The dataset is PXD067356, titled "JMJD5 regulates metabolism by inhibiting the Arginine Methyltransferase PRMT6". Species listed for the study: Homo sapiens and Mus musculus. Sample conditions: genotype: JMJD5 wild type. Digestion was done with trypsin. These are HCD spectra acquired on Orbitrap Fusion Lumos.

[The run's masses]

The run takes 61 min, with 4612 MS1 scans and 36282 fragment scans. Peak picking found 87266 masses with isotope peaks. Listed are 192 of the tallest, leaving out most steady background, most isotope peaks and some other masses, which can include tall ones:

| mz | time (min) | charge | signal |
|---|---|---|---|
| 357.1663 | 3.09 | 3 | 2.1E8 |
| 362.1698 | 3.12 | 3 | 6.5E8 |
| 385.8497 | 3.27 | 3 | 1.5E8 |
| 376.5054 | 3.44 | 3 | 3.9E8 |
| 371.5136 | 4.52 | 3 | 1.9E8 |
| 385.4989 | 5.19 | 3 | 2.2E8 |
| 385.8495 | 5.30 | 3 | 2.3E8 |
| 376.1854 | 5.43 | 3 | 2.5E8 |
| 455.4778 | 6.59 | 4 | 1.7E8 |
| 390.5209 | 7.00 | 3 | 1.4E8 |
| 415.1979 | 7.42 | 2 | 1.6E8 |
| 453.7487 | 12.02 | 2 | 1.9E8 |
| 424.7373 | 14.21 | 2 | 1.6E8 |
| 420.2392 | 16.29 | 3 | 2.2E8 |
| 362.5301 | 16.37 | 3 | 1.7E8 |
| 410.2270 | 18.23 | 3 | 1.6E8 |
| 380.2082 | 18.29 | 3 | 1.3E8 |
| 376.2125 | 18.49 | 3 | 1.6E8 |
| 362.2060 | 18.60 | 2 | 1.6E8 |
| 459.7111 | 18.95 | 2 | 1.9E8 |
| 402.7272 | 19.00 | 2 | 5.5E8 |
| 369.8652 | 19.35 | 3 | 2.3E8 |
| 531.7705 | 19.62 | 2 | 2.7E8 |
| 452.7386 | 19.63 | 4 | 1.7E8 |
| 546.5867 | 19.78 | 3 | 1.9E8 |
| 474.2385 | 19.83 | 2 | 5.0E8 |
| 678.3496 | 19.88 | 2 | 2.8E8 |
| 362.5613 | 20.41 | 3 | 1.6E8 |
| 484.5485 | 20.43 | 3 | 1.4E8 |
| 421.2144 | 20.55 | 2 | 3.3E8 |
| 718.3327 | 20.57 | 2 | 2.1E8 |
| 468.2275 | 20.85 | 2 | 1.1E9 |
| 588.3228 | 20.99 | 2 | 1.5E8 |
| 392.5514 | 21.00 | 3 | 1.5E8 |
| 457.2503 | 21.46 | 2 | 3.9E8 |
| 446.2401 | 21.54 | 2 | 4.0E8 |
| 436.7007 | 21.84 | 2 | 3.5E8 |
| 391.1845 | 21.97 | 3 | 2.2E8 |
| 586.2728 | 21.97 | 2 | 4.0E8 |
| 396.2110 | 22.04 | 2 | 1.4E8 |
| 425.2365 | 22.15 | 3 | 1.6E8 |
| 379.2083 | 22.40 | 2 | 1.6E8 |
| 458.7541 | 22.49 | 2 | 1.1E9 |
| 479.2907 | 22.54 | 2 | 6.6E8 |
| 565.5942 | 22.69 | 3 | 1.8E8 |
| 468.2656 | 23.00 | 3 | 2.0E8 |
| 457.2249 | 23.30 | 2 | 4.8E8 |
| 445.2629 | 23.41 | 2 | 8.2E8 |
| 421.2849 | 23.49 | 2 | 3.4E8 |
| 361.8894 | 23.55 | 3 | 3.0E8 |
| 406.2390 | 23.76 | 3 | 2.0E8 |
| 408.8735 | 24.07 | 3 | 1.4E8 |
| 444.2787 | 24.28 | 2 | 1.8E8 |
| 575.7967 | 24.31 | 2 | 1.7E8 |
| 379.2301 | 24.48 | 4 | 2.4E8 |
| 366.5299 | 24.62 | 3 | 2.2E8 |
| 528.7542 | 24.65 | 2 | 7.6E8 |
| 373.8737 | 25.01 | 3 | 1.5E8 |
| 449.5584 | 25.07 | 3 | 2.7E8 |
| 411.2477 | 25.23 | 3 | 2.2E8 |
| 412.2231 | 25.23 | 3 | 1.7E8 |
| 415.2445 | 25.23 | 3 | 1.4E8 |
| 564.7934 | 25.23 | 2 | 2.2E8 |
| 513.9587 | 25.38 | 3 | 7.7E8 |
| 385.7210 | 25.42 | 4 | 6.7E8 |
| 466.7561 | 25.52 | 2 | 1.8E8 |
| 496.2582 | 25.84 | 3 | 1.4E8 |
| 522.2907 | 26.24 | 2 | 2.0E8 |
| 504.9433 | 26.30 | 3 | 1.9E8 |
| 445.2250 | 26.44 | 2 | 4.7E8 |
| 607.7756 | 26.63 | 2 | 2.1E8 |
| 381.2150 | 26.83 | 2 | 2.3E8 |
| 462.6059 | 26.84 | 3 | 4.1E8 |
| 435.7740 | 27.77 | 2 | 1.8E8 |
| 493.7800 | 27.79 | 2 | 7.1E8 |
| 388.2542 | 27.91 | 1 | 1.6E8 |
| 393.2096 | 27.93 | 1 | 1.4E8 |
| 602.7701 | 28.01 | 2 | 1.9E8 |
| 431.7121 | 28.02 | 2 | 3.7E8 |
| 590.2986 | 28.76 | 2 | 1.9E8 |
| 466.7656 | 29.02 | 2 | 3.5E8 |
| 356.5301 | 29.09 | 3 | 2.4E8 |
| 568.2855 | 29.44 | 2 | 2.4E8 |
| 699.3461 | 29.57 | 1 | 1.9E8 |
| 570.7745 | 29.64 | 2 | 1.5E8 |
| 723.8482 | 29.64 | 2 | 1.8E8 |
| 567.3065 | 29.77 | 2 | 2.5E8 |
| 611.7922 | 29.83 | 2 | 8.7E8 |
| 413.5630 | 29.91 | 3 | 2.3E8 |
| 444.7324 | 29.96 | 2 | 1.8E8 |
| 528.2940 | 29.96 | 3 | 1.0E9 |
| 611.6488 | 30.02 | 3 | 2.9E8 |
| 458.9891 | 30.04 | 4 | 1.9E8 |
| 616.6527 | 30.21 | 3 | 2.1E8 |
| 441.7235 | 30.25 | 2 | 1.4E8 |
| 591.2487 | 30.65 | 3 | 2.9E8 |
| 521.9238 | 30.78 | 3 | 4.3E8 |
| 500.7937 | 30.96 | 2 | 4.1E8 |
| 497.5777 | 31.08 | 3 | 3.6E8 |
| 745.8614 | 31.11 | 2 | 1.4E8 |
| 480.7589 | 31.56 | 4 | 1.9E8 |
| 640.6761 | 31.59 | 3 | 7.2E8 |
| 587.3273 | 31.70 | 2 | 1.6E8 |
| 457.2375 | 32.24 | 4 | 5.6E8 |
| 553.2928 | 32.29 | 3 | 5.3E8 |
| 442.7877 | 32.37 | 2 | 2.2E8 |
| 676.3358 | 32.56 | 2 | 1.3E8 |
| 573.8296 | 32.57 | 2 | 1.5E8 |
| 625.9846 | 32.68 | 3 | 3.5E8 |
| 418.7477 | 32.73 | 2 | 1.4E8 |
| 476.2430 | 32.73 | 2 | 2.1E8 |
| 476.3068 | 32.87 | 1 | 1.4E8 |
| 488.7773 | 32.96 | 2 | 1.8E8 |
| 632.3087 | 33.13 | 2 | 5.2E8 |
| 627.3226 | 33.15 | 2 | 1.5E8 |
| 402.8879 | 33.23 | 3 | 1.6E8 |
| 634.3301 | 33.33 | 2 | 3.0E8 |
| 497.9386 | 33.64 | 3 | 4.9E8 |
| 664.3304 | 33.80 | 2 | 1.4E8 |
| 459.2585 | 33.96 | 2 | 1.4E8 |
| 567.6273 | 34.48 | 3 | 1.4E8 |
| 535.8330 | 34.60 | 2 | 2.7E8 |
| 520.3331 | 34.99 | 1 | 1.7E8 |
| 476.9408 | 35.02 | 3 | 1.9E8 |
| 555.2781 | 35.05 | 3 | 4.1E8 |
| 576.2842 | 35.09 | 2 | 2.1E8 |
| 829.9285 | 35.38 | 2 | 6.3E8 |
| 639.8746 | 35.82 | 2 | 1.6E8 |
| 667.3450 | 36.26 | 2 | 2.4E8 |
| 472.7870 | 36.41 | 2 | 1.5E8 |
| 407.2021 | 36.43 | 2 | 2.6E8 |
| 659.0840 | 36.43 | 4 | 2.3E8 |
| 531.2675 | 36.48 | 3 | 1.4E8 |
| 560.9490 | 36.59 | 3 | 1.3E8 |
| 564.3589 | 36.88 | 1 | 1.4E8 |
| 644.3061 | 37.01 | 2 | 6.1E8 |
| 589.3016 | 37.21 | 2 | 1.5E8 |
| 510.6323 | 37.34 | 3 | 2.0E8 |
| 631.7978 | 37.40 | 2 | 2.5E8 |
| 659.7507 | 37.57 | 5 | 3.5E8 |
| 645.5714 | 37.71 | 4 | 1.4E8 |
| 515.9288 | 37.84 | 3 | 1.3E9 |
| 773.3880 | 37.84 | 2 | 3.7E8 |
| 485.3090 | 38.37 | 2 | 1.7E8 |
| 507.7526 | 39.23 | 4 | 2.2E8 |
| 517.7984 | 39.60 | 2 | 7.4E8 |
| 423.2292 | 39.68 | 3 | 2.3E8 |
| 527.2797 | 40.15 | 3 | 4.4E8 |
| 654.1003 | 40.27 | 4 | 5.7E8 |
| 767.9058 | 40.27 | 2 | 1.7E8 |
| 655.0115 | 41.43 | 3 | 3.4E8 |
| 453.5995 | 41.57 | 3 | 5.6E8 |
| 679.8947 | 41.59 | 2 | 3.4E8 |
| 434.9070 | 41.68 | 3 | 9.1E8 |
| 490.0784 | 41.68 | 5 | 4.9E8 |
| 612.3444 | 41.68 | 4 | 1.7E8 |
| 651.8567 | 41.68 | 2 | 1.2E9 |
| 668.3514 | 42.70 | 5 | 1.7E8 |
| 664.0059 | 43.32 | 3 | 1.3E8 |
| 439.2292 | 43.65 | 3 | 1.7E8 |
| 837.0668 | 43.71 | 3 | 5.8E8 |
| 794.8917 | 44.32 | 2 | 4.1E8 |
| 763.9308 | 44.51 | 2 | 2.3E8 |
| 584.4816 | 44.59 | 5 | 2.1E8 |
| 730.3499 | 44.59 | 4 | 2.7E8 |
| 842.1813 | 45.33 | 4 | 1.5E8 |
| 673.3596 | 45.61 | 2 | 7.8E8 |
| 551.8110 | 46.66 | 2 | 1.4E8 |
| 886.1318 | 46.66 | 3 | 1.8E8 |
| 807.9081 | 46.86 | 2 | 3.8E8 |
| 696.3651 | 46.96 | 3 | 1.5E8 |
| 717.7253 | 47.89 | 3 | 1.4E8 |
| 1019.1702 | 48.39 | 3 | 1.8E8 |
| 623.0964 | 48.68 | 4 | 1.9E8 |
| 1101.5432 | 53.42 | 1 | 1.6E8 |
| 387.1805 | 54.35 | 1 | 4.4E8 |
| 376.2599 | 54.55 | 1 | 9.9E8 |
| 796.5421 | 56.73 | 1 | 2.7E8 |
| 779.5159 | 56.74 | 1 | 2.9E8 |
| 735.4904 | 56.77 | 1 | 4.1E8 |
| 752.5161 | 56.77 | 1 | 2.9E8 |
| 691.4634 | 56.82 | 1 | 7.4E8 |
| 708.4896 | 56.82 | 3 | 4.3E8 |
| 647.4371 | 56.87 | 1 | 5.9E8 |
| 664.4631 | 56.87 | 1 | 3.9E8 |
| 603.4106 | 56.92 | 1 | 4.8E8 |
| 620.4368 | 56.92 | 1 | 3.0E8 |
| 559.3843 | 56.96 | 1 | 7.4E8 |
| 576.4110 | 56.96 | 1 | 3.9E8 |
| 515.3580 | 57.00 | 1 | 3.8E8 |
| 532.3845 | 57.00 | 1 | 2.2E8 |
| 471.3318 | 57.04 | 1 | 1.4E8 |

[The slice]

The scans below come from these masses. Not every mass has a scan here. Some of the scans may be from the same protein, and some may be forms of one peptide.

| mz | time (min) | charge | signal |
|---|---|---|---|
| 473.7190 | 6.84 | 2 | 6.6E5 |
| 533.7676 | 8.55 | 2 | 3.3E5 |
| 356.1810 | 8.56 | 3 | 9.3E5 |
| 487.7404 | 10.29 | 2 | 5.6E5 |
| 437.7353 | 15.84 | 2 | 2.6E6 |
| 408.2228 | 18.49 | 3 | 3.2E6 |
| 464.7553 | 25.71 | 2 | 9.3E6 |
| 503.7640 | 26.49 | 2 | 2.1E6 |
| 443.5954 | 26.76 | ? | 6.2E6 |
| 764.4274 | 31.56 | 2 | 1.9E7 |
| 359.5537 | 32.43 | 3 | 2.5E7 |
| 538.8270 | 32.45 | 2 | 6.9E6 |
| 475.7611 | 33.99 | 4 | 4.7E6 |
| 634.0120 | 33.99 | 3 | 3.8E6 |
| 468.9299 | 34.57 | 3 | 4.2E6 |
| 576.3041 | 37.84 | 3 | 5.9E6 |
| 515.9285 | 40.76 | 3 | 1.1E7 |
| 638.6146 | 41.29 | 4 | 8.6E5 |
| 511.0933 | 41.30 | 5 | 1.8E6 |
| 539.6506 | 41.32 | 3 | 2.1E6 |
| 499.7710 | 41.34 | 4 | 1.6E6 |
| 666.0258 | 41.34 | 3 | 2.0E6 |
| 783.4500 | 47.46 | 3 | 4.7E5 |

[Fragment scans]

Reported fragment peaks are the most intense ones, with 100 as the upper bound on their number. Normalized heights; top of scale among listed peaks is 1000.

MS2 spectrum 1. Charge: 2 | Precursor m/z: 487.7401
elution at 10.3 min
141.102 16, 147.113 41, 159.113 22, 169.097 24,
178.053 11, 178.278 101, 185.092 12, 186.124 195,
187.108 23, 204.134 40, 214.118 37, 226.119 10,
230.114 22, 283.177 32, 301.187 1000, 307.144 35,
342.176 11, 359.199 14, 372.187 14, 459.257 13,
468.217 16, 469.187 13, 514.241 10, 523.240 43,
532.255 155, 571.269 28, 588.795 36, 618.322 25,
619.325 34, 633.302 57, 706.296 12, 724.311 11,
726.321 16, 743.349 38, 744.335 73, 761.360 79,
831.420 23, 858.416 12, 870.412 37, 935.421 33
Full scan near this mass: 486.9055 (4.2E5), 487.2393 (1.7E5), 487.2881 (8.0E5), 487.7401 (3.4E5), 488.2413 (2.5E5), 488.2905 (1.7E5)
Identified fragments: 147.113 is y1 +K, 307.144 is y2 +C(+57.02), 532.255 is y4 +PQ, 633.302 is y5 +T, 761.360 is y6 +Q, 214.118 is b2 +NV, 342.176 is b3 +Q, 514.241 is y4-18, 743.349 is y6-18, 744.335 is y6-17, 186.124 is a2
Hits:
1. NVQTPQC(+57.02)K 99%

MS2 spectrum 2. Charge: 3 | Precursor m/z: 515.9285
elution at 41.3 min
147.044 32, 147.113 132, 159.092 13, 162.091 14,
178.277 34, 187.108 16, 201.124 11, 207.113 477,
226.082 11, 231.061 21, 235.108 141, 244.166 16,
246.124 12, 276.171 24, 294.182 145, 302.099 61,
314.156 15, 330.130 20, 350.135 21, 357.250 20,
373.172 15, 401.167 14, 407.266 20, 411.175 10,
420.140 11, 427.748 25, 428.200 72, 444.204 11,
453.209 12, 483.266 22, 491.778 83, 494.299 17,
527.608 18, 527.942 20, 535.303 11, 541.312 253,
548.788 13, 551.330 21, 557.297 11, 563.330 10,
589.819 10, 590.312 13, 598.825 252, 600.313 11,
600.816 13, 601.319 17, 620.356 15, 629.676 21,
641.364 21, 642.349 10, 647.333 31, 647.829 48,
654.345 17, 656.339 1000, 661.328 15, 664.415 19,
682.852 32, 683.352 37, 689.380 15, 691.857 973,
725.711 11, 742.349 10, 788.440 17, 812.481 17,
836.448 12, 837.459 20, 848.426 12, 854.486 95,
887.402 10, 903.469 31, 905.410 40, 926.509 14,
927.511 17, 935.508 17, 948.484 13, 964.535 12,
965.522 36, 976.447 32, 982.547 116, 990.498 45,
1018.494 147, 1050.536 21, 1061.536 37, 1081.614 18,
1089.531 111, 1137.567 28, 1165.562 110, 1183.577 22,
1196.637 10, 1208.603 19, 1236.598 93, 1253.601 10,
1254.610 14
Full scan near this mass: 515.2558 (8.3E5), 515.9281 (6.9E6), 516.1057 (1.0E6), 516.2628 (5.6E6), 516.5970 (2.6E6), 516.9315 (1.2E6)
Identified fragments: 147.113 is y1 +K, 357.250 is y3 +PL, 551.330 is y5 +GH, 276.171 is y5^2+, 664.415 is y6 +L, 926.509 is y8 +DF, 600.313 is y10^2+ +SW, 226.082 is b2-18, 159.092 is immonium W, 600.816 is y10^2+ iso1, 601.319 is y10^2+ iso2, 927.511 is y8 iso1
Hits:
1. ENTSWDFLGHPLK via the M+2 peak 60%

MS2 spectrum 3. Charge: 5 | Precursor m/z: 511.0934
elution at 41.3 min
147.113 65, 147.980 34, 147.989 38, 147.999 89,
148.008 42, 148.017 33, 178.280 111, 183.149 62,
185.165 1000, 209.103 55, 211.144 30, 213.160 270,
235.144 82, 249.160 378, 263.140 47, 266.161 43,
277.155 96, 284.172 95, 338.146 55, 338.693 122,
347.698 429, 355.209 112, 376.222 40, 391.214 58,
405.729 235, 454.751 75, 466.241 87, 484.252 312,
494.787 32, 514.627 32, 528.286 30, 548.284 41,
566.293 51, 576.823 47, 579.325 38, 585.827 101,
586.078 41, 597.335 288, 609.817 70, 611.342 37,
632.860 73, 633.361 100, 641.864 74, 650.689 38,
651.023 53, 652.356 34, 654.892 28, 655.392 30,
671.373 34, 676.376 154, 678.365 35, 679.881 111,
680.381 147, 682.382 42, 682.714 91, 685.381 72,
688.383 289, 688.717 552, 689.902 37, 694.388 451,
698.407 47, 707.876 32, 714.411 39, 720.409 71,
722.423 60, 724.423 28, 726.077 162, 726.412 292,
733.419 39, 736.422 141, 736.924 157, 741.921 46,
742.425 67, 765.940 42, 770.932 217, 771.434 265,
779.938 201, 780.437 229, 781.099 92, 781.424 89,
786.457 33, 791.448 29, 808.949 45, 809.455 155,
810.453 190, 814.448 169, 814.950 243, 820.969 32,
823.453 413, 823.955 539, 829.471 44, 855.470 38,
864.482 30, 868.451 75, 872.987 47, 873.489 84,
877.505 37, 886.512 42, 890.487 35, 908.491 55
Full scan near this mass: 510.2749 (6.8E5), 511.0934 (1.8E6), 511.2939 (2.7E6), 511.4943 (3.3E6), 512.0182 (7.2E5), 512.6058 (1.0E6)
Identified fragments: 147.113 is y1 +K, 284.172 is y2 +H, 355.209 is y3 +A, 484.252 is y4 +E, 597.335 is y5 +L, 694.388 is y6 +P, 347.698 is y6^2+, 781.424 is y7 +S, 391.214 is y7^2+, 868.451 is y8 +S, 650.689 is y18^3+, 688.383 is y19^3+ +L, 726.077 is y20^3+ +I, 780.437 is y21^3+ +Y, 213.160 is b2 +LV, 376.222 is b3 +Y, 266.161 is y2-18, 466.241 is y4-18, 579.325 is y5-18, 338.693 is y6-18^2+, 877.505 is b16-17^2+, 185.165 is a2, 338.146 is internal EAH, 548.284 is internal PLEAH, 651.023 is y18^3+ iso1, 688.717 is y19^3+ iso1, 726.412 is y20^3+ iso1
Hits:
1. LVYILNRDAAARLTISSPLEAHK 99%

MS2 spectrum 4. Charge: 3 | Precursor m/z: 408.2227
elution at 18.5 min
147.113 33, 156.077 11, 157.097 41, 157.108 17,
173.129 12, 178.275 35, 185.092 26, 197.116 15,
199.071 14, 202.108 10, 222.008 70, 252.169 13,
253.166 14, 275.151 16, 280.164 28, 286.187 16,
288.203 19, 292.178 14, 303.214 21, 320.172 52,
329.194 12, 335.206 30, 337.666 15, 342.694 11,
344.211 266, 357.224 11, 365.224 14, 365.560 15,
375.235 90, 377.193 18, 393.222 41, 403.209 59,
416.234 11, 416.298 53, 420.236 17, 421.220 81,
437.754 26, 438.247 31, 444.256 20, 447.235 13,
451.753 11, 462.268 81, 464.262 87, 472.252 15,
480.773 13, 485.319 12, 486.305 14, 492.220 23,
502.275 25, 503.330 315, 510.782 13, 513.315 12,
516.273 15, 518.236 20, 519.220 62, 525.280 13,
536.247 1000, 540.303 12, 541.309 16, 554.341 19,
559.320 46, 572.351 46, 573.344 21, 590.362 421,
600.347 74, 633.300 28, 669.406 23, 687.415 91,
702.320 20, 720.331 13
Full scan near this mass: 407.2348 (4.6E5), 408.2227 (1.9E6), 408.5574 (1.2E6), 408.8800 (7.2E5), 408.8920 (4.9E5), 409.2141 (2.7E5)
Identified fragments: 147.113 is y1 +K, 303.214 is y2 +R, 416.298 is y3 +L, 503.330 is y4 +S, 252.169 is y4^2+, 590.362 is y5 +S, 687.415 is y6 +P, 344.211 is y6^2+, 320.172 is b2 +RY, 421.220 is b3 +T, 536.247 is b4 +D, 633.300 is b5 +P, 720.331 is b6 +S, 286.187 is y2-17, 485.319 is y4-18, 486.305 is y4-17, 572.351 is y5-18, 669.406 is y6-18, 335.206 is y6-18^2+, 403.209 is b3-18, 202.108 is b3-18^2+, 518.236 is b4-18, 519.220 is b4-17, 702.320 is b6-18, 292.178 is a2, 393.222 is a3, 157.097 is internal PS-28, 185.092 is internal PS, 357.224 is internal SLR, 444.256 is internal SSLR, 541.309 is internal PSSLR
Hits:
1. RYTDPSSLRK 99%

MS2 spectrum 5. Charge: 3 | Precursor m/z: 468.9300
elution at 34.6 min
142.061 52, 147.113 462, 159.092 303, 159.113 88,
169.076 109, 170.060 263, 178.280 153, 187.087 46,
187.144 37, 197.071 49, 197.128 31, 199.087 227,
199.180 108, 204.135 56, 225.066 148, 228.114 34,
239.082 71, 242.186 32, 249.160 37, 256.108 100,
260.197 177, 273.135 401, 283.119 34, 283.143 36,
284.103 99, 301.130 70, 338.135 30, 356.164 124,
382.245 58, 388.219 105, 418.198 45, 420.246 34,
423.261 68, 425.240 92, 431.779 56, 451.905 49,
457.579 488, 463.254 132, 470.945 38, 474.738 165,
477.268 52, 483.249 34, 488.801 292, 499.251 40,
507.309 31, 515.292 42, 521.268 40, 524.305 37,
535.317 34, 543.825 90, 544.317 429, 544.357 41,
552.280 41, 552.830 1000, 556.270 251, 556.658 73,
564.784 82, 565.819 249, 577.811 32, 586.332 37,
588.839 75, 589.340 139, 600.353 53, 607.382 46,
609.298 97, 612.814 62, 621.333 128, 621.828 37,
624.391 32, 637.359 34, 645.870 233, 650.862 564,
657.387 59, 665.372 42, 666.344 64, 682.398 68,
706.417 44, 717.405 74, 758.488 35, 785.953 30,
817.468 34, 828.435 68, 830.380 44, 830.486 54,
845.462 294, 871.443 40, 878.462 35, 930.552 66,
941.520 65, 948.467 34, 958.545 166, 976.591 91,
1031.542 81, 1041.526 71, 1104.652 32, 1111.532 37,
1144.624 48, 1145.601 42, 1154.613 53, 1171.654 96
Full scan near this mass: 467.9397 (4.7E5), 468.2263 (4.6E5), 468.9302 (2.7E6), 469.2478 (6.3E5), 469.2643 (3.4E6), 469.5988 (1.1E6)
Identified fragments: 147.113 is y1 +K, 260.197 is y2 +I, 423.261 is y3 +Y, 607.382 is y5 +AL, 382.245 is y6^2+ +R, 431.779 is y7^2+ +V, 976.591 is y8 +N, 488.801 is y8^2+, 1104.652 is y9 +Q, 552.830 is y9^2+, 645.870 is y10^2+ +W, 301.130 is b2 +NW, 242.186 is y2-18, 544.317 is y9-17^2+, 637.359 is y10-17^2+, 283.119 is b2-18, 284.103 is b2-17, 483.249 is b8-17^2+, 564.784 is b9-17^2+, 273.135 is a2, 463.254 is parent-17^3+, 159.092 is immonium W
Hits:
1. NWQNVRALYIK 99%

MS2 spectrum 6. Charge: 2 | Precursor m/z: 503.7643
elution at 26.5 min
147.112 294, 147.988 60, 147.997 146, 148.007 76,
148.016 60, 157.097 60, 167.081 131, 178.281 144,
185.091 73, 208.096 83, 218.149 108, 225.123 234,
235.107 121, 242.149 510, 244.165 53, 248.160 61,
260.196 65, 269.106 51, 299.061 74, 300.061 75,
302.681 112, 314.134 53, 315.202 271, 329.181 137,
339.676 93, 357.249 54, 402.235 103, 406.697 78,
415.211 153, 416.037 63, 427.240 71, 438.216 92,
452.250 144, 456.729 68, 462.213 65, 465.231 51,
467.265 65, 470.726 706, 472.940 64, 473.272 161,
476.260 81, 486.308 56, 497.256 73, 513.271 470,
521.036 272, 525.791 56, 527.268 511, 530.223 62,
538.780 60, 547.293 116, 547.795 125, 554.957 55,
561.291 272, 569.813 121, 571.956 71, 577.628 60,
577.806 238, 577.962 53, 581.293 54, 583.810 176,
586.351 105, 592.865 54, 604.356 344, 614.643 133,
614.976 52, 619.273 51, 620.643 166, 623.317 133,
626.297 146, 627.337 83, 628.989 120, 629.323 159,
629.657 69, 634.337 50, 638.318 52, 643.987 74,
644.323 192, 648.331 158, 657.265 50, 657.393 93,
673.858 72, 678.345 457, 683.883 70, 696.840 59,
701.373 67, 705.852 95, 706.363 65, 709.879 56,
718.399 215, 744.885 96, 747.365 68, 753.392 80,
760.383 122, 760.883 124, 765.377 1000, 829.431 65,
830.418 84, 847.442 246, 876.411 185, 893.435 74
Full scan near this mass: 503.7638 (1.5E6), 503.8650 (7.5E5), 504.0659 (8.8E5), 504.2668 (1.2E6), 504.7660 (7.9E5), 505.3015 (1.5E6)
Identified fragments: 147.112 is y1 +K, 218.149 is y2 +A, 452.250 is y4 +SF, 581.293 is y5 +E, 678.345 is y6 +P, 339.676 is y6^2+, 765.377 is y7 +S, 893.435 is y8 +Q, 242.149 is b2 +LQ, 329.181 is b3 +S, 747.365 is y7-18, 876.411 is y8-17, 438.216 is y8-18^2+, 225.123 is b2-17, 314.134 is internal SPE
Hits:
1. LQSPESFAK 99%

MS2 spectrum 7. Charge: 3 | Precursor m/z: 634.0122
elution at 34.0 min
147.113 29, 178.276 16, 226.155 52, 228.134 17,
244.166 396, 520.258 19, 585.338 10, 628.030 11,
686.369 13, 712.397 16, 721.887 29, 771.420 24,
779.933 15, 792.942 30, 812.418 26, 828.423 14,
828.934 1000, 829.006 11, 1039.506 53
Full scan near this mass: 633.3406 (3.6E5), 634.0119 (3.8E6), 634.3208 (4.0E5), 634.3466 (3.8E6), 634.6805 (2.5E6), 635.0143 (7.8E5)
Identified fragments: 147.113 is y1 +K, 244.166 is y2 +P, 686.369 is b12^2+, 721.887 is b13^2+ +A, 771.420 is b14^2+ +V, 828.934 is b15^2+ +D, 226.155 is y2-18, 812.418 is b7-17
Hits:
1. SGC(+57.02)RRIVPGQFLAVDPK 90%

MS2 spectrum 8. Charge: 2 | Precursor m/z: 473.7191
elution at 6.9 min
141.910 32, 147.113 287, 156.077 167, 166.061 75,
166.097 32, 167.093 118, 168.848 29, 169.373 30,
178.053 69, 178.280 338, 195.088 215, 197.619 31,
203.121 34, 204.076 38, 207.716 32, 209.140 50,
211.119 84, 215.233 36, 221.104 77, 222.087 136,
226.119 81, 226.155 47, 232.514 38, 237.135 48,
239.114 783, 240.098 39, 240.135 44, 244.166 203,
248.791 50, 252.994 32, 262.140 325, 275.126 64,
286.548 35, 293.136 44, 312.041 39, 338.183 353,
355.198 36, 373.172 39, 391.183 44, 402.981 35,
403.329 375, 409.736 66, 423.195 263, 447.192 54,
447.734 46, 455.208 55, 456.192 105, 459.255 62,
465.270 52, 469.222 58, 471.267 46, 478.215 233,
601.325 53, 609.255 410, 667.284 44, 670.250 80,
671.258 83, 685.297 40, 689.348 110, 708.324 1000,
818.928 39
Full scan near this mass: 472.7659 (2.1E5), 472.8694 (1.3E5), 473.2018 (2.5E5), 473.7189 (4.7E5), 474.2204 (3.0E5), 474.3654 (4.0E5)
Identified fragments: 147.113 is y1 +K, 262.140 is y2 +D, 391.183 is y3 +E, 478.215 is y4 +S, 609.255 is y5 +M, 708.324 is y6 +V, 423.195 is y7^2+ +H, 239.114 is b2 +TH, 338.183 is b3 +V, 469.222 is b4 +M, 685.297 is b6 +SE, 373.172 is y3-18, 221.104 is b2-18, 667.284 is b6-18, 211.119 is a2, 209.140 is internal HV-28, 237.135 is internal HV, 447.192 is internal VMSE, 455.208 is internal HVMS
Hits:
1. THVMSEDK 99%

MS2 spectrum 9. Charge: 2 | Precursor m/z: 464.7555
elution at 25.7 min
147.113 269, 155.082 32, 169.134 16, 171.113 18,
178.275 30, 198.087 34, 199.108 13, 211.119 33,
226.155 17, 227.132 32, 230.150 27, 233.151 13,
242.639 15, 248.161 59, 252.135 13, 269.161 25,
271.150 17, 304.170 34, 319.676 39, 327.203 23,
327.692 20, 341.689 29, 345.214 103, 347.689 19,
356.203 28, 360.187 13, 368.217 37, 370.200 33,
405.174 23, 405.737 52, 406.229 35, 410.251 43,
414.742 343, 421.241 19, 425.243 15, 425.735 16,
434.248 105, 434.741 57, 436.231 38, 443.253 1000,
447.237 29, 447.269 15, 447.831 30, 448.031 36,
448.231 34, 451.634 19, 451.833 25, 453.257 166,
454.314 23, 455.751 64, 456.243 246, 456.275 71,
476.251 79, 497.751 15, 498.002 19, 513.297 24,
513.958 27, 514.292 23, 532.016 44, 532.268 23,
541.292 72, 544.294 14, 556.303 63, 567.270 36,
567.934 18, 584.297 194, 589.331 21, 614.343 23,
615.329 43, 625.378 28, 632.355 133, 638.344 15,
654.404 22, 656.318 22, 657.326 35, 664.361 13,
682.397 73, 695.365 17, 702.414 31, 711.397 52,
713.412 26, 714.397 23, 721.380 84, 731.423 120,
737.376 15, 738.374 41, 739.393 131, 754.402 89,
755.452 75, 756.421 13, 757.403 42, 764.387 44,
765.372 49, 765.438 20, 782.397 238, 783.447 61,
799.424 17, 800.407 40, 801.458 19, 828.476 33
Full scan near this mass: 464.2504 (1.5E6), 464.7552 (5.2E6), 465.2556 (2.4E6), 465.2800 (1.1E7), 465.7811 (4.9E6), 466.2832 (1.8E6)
Identified fragments: 147.113 is y1 +K, 248.161 is y2 +T, 345.214 is y3 +P, 476.251 is y4 +M, 632.355 is y5 +R, 731.423 is y6 +V, 828.476 is y7 +P, 414.742 is y7^2+, 198.087 is b2 +(+43.01)-GP, 453.257 is b4 +VR, 227.132 is b4^2+, 584.297 is b5 +M, 782.397 is b7 +PT, 230.150 is y2-18, 327.203 is y3-18, 614.343 is y5-18, 615.329 is y5-17, 713.412 is y6-18, 714.397 is y6-17, 405.737 is y7-18^2+, 406.229 is y7-17^2+, 436.231 is b4-17, 567.270 is b5-17, 764.387 is b7-18, 765.372 is b7-17, 269.161 is a3, 556.303 is a5, 754.402 is a7, 455.751 is parent-18^2+, 456.243 is parent-17^2+, 171.113 is internal PT-28, 199.108 is internal PT
Hits:
1. (+43.01)-GPVRMPTK 90%

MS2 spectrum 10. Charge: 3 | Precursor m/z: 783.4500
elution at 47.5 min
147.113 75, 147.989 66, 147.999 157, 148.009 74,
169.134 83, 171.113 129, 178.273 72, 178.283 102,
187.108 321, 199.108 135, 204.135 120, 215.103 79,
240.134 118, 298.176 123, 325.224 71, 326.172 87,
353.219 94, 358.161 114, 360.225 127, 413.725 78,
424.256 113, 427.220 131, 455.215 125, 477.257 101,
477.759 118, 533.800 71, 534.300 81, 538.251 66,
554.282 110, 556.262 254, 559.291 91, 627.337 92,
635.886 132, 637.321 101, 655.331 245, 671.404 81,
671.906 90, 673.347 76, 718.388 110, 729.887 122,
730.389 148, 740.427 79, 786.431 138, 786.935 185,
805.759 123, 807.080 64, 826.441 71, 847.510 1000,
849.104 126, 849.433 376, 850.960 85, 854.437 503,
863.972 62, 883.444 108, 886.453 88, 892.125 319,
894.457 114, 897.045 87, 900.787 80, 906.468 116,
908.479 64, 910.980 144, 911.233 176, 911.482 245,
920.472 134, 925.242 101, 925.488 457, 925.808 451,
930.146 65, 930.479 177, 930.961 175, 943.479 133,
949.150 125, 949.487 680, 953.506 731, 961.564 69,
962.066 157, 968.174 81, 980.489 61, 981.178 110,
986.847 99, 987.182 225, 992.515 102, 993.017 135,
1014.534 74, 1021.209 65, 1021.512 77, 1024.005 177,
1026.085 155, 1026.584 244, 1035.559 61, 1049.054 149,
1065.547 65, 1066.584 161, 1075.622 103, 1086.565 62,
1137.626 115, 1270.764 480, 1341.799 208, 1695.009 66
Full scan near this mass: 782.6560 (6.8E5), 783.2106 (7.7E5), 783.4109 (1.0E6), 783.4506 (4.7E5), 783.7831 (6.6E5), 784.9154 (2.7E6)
Identified fragments: 147.113 is y1 +K, 204.135 is y2 +G, 360.225 is y4 +GV, 1270.764 is y12, 635.886 is y12^2+, 1341.799 is y13 +A, 671.404 is y13^2+, 847.510 is y17^2+, 897.045 is y18^2+ +V, 961.564 is y19^2+ +E, 1026.085 is y20^2+ +E, 1075.622 is y21^2+ +V, 199.108 is b2 +TP, 298.176 is b3 +V, 427.220 is b4 +E, 556.262 is b5 +E, 655.331 is b6 +V, 894.457 is b9 +PAA, 187.108 is y2-17, 538.251 is b5-18, 637.321 is b6-18, 171.113 is a2, 627.337 is a6, 240.134 is internal PAA, 326.172 is internal PVE, 353.219 is internal PAAI, 358.161 is internal VEE, 424.256 is internal PAAIA, 455.215 is internal PVEE, 554.282 is internal PVEEV, 671.906 is y13^2+ iso1, 962.066 is y19^2+ iso1, 1026.584 is y20^2+ iso1
Hits:
1. TPVEEVPAAIAPFQGRVLIGVGK 99%

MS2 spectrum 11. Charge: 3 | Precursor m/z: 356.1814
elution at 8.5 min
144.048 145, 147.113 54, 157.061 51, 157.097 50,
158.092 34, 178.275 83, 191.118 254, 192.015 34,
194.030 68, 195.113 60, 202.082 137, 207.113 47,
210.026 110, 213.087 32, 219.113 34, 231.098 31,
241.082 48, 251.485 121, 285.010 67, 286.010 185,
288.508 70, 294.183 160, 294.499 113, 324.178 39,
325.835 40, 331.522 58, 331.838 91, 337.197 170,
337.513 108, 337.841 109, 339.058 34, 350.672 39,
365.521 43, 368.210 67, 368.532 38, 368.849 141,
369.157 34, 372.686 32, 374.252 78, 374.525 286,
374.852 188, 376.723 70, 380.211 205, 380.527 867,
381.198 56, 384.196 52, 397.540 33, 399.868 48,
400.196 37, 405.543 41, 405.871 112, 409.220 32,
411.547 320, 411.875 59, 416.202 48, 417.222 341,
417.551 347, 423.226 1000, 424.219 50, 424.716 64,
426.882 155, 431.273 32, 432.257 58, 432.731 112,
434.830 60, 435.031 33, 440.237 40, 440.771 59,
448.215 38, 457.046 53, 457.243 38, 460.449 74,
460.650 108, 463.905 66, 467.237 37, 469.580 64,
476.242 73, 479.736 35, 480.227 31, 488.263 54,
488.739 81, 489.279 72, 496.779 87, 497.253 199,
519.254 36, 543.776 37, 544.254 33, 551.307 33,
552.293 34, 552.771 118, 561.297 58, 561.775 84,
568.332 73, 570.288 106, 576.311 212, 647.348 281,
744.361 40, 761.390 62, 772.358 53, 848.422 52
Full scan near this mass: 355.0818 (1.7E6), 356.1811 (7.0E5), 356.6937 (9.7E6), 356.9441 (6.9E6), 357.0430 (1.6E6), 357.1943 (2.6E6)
Identified fragments: 147.113 is y1 +K, 374.252 is y3 +RA, 489.279 is y4 +D, 576.311 is y5 +S, 647.348 is y6 +A, 324.178 is y6^2+, 761.390 is y7 +N, 381.198 is y7^2+, 848.422 is y8 +S, 424.716 is y8^2+, 219.113 is b2 +AF, 744.361 is y7-17, 372.686 is y7-17^2+, 416.202 is y8-17^2+, 191.118 is a2
Hits:
1. AFSNASDRAK 90%

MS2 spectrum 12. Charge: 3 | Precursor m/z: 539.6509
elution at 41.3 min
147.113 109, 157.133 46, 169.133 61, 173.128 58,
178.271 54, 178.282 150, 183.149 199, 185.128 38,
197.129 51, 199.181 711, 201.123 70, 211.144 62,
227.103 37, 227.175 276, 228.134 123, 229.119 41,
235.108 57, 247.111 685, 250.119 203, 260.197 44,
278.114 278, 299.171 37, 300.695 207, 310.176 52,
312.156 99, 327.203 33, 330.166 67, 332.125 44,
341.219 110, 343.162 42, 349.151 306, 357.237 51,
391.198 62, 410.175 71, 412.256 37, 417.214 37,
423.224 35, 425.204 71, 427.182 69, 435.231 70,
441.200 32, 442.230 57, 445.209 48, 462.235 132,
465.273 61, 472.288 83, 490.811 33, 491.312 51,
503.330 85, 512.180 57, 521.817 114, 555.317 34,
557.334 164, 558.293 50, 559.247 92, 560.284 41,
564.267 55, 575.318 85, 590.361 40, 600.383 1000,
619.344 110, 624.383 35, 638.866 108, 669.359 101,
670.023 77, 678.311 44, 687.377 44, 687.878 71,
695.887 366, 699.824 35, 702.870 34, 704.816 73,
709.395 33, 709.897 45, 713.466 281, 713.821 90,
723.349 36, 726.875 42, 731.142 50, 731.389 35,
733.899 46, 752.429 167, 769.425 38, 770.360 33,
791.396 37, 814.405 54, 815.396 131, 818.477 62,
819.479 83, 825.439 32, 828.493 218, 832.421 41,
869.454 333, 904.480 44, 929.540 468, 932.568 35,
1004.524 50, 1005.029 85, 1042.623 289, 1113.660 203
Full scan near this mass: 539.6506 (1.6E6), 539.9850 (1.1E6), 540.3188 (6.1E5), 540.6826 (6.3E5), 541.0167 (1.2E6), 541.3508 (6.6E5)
Identified fragments: 147.113 is y1 +K, 503.330 is y4 +SLR, 600.383 is y5 +P, 300.695 is y5^2+, 713.466 is y6 +I, 357.237 is y6^2+, 828.493 is y7 +D, 929.540 is y8 +T, 465.273 is y8^2+, 1042.623 is y9 +L, 521.817 is y9^2+, 1113.660 is y10 +A, 557.334 is y10^2+, 638.866 is y11^2+ +Y, 695.887 is y12^2+ +N, 752.429 is y13^2+ +L, 227.175 is b2 +IL, 341.219 is b3 +N, 575.318 is b5 +YA, 904.480 is b8 +LTD, 687.377 is y12-17^2+, 558.293 is b5-17, 199.181 is a2, 157.133 is internal AL-28, 173.128 is internal SL-28, 183.149 is internal IP-28, 185.128 is internal AL, 201.123 is internal SL, 211.144 is internal IP, 228.134 is internal LN, 229.119 is internal DI, 235.108 is internal YA, 250.119 is internal NY-28, 278.114 is internal NY, 312.156 is internal LTD-18, 330.166 is internal LTD, 349.151 is internal NYA, 391.198 is internal LNY, 462.235 is internal LNYA, 687.878 is y12-17^2+ iso1
Hits:
1. ILNYALTDIPSLRK 99%
Probable second peptide in the scan: QDVVLNYPM/2 at m/z 539.77, with 247.111 is y2, 343.162 is b3, 410.175 is y3, 442.230 is b4, 555.317 is b5, 669.359 is b6, 832.421 is b7

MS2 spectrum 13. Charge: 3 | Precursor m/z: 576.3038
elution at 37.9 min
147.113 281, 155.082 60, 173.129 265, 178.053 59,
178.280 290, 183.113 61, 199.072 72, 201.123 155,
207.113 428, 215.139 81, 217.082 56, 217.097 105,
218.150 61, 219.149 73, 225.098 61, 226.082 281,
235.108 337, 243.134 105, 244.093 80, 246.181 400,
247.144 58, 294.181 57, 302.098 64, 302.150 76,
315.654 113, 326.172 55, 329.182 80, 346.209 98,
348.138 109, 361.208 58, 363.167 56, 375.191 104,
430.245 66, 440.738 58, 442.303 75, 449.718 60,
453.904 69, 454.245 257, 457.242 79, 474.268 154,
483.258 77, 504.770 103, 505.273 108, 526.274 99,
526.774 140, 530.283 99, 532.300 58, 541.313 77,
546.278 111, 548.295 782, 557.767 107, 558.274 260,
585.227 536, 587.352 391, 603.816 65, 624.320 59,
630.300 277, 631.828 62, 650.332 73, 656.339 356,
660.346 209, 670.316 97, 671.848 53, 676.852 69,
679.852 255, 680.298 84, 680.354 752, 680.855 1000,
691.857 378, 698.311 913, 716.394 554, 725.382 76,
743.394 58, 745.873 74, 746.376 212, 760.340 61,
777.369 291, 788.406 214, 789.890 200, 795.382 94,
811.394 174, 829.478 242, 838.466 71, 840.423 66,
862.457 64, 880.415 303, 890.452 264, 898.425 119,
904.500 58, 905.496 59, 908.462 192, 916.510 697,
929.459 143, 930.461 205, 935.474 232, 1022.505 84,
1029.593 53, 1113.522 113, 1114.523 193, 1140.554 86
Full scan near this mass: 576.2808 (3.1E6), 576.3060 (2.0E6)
Identified fragments: 147.113 is y1 +K, 218.150 is y2 +A, 346.209 is y3 +Q, 474.268 is y4 +Q, 587.352 is y5 +L, 294.181 is y5^2+, 716.394 is y6 +E, 829.478 is y7 +L, 916.510 is y8 +S, 1029.593 is y9 +L, 225.098 is b2 +HS, 585.227 is b6, 698.311 is b7 +L, 811.394 is b8 +L, 898.425 is b9 +S, 449.718 is b9^2+, 1140.554 is b11 +LE, 201.123 is y2-17, 329.182 is y3-17, 457.242 is y4-17, 743.394 is y14-17^2+, 680.298 is b7-18, 880.415 is b9-18, 746.376 is b14-18^2+, 670.316 is a7
Hits:
1. HSSTGDLLSLELQQAK 50%
2. HSSTGDLLSIELQQAK 50%
I/L variants: identical fragment masses.

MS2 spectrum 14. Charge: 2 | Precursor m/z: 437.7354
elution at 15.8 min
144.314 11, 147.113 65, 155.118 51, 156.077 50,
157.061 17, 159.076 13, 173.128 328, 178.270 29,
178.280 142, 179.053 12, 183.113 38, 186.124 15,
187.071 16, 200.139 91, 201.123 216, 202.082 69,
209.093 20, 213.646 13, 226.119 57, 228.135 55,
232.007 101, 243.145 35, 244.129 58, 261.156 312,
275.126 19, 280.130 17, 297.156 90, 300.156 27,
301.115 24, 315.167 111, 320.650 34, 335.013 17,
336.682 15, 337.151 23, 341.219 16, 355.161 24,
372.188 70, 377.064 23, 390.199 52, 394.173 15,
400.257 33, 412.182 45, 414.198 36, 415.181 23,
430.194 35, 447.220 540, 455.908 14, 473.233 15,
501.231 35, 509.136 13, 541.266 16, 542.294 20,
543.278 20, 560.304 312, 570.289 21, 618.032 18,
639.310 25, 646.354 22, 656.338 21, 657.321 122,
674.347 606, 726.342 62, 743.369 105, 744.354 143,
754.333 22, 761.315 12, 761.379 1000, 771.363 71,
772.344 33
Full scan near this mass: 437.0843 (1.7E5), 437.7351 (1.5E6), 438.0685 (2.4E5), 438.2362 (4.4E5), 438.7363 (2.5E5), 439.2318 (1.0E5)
Identified fragments: 147.113 is y1 +K, 261.156 is y2 +N, 390.199 is y3 +E, 447.220 is y4 +G, 560.304 is y5 +L, 674.347 is y6 +N, 761.379 is y7 +S, 201.123 is b2 +LS, 315.167 is b3 +N, 243.145 is y2-18, 244.129 is y2-17, 372.188 is y3-18, 430.194 is y4-17, 542.294 is y5-18, 543.278 is y5-17, 656.338 is y6-18, 657.321 is y6-17, 743.369 is y7-18, 744.354 is y7-17, 183.113 is b2-18, 297.156 is b3-18, 173.128 is a2, 159.076 is internal GE-28, 187.071 is internal GE, 200.139 is internal NL-28, 202.082 is internal SN, 228.135 is internal NL, 300.156 is internal LGE, 301.115 is internal GEN, 414.198 is internal NLGE
Hits:
1. LSNLGENK 99%

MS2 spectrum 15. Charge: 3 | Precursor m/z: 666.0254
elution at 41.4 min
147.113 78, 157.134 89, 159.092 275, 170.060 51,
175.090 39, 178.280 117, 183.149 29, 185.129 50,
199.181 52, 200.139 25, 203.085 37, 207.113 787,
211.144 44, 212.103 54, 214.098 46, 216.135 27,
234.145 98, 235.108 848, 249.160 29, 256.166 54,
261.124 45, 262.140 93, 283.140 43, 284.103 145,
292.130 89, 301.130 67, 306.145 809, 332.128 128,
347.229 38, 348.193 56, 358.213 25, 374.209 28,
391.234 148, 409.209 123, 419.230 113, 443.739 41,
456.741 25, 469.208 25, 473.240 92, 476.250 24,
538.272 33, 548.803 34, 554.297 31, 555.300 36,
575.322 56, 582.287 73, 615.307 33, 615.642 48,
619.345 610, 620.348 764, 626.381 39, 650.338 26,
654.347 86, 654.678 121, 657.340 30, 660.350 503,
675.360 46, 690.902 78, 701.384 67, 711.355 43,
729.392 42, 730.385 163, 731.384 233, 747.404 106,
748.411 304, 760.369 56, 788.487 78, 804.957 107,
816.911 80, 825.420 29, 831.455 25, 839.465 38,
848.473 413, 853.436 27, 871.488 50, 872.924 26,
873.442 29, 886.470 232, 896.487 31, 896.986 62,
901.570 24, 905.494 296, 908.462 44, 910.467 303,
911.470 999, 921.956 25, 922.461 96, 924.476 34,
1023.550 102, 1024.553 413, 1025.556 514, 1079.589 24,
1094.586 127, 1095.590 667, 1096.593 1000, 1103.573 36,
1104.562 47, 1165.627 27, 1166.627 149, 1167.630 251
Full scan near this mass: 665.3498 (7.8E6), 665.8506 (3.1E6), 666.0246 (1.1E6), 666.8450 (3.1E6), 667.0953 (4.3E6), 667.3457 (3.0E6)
Identified fragments: 147.113 is y1 +K, 234.145 is y2 +S, 347.229 is y3 +L, 788.487 is y7, 901.570 is y8 +L, 626.381 is y11^2+ +GRH, 690.902 is y12^2+ +E, 748.411 is y13^2+ +D, 804.957 is y14^2+ +L, 848.473 is y15^2+ +S, 905.494 is y16^2+ +N, 301.130 is b2 +WN, 825.420 is b14^2+, 216.135 is y2-18, 839.465 is y15-18^2+, 896.487 is y16-18^2+, 896.986 is y16-17^2+, 284.103 is b2-17, 760.369 is b13-17^2+, 816.911 is b14-17^2+, 660.350 is parent-17^3+, 159.092 is immonium W
Hits:
1. WNSLDEGRHLTLNLLSK 99%
Probable second peptide in the scan: YAALYQPLFDK/2 at m/z 664.85, with 235.108 is b2, 262.140 is y2, 306.145 is b3, 409.209 is y3, 419.230 is b4, 619.345 is y5, 747.404 is y6, 910.467 is y7, 1023.550 is y8, 1094.586 is y9, 1165.627 is y10

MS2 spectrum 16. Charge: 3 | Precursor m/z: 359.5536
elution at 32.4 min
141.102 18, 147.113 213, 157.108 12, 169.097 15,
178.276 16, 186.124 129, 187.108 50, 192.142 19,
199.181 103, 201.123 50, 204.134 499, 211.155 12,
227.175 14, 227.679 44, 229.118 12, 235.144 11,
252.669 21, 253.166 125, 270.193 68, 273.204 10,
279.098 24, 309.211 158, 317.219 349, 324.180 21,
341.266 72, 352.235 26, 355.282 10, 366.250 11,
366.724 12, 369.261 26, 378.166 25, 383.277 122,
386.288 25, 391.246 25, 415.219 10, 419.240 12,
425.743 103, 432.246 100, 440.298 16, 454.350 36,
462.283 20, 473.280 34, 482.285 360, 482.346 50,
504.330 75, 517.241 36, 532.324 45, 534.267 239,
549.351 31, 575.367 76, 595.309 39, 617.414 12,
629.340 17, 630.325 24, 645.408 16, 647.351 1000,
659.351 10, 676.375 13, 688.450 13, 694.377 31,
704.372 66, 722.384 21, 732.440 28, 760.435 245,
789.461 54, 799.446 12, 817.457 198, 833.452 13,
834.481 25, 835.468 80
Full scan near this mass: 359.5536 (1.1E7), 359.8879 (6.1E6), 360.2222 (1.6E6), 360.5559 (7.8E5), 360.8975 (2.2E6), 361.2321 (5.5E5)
Identified fragments: 147.113 is y1 +K, 204.134 is y2 +G, 317.219 is y3 +L, 432.246 is y4 +D, 595.309 is y5 +Y, 694.377 is y6 +V, 425.743 is y7^2+ +R, 482.285 is y8^2+ +L, 227.175 is b2 +LL, 383.277 is b3 +R, 192.142 is b3^2+, 482.346 is b4 +V, 645.408 is b5 +Y, 760.435 is b6 +D, 186.124 is y2-18, 187.108 is y2-17, 415.219 is y4-17, 833.452 is y7-17, 473.280 is y8-18^2+, 366.250 is b3-17, 199.181 is a2, 355.282 is a3, 454.350 is a4, 617.414 is a5, 732.440 is a6, 201.123 is internal DL-28, 229.118 is internal DL, 270.193 is internal LR, 279.098 is internal YD, 369.261 is internal LRV, 378.166 is internal VYD, 419.240 is internal RVY, 532.324 is internal LRVY, 534.267 is internal RVYD
Hits:
1. LLRVYDLGK 99%

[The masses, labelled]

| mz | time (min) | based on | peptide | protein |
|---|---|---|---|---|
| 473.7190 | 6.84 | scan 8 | THVMSEDK | RC3H2 |
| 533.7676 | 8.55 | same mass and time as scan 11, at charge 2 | AFSNASDRAK | GLI2 (or a close relative) |
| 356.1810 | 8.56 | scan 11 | AFSNASDRAK | GLI2 (or a close relative) |
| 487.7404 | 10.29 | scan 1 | NVQTPQC(+57.02)K | BACH1 |
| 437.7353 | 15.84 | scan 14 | LSNLGENK | RC3H2 |
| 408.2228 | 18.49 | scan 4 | RYTDPSSLRK | GLI2 (or a close relative) |
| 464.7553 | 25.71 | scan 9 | (+43.01)-GPVRMPTK | RPS20 |
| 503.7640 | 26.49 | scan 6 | LQSPESFAK | RC3H2 |
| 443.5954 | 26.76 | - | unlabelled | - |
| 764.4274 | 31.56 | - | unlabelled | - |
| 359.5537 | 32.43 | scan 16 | LLRVYDLGK | SF3B3 |
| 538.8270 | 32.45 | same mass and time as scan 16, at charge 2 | LLRVYDLGK | SF3B3 |
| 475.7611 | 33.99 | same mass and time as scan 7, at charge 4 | SGC(+57.02)RRIVPGQFLAVDPK | SF3B3 |
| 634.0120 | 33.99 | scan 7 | SGC(+57.02)RRIVPGQFLAVDPK | SF3B3 |
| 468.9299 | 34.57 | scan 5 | NWQNVRALYIK | RPL10A |
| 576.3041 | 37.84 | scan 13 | HSSTGDLLSLELQQAK (I or L uncertain) | RC3H2 |
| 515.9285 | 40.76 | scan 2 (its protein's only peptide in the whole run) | ENTSWDFLGHPLK via the M+2 peak (uncertain) | CYB5R4, if the peptide is right (rests on one peptide) |
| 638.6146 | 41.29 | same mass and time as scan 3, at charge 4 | LVYILNRDAAARLTISSPLEAHK | SF3B3 |
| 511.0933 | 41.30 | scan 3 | LVYILNRDAAARLTISSPLEAHK | SF3B3 |
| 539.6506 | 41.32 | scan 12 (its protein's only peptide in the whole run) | ILNYALTDIPSLRK | CYB5R4 (rests on one peptide) |
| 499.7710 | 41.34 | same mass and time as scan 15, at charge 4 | WNSLDEGRHLTLNLLSK | RC3H2 |
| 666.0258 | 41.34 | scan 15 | WNSLDEGRHLTLNLLSK | RC3H2 |
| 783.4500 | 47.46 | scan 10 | TPVEEVPAAIAPFQGRVLIGVGK | SF3B3 |

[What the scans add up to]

- Scans 3, 7, 10 and 16: 4 peptides of Splicing factor 3B subunit 3 (SF3B3, Q15393). These scans cover residues 110-126, 140-162 and 943-974 of its 1217 residues.
- Scans 4 and 11: 2 peptides of Zinc finger protein GLI2 (GLI2, P10070). These scans cover residues 543-552 and 574-583 of its 1586 residues. Each could also come from a close relative.
- Scans 6, 8, 13, 14 and 15: 5 peptides of Roquin-2 (RC3H2, Q9HBD1). These scans cover residues 86-93, 321-329, 981-996, 1015-1031 and 1169-1176 of its 1191 residues.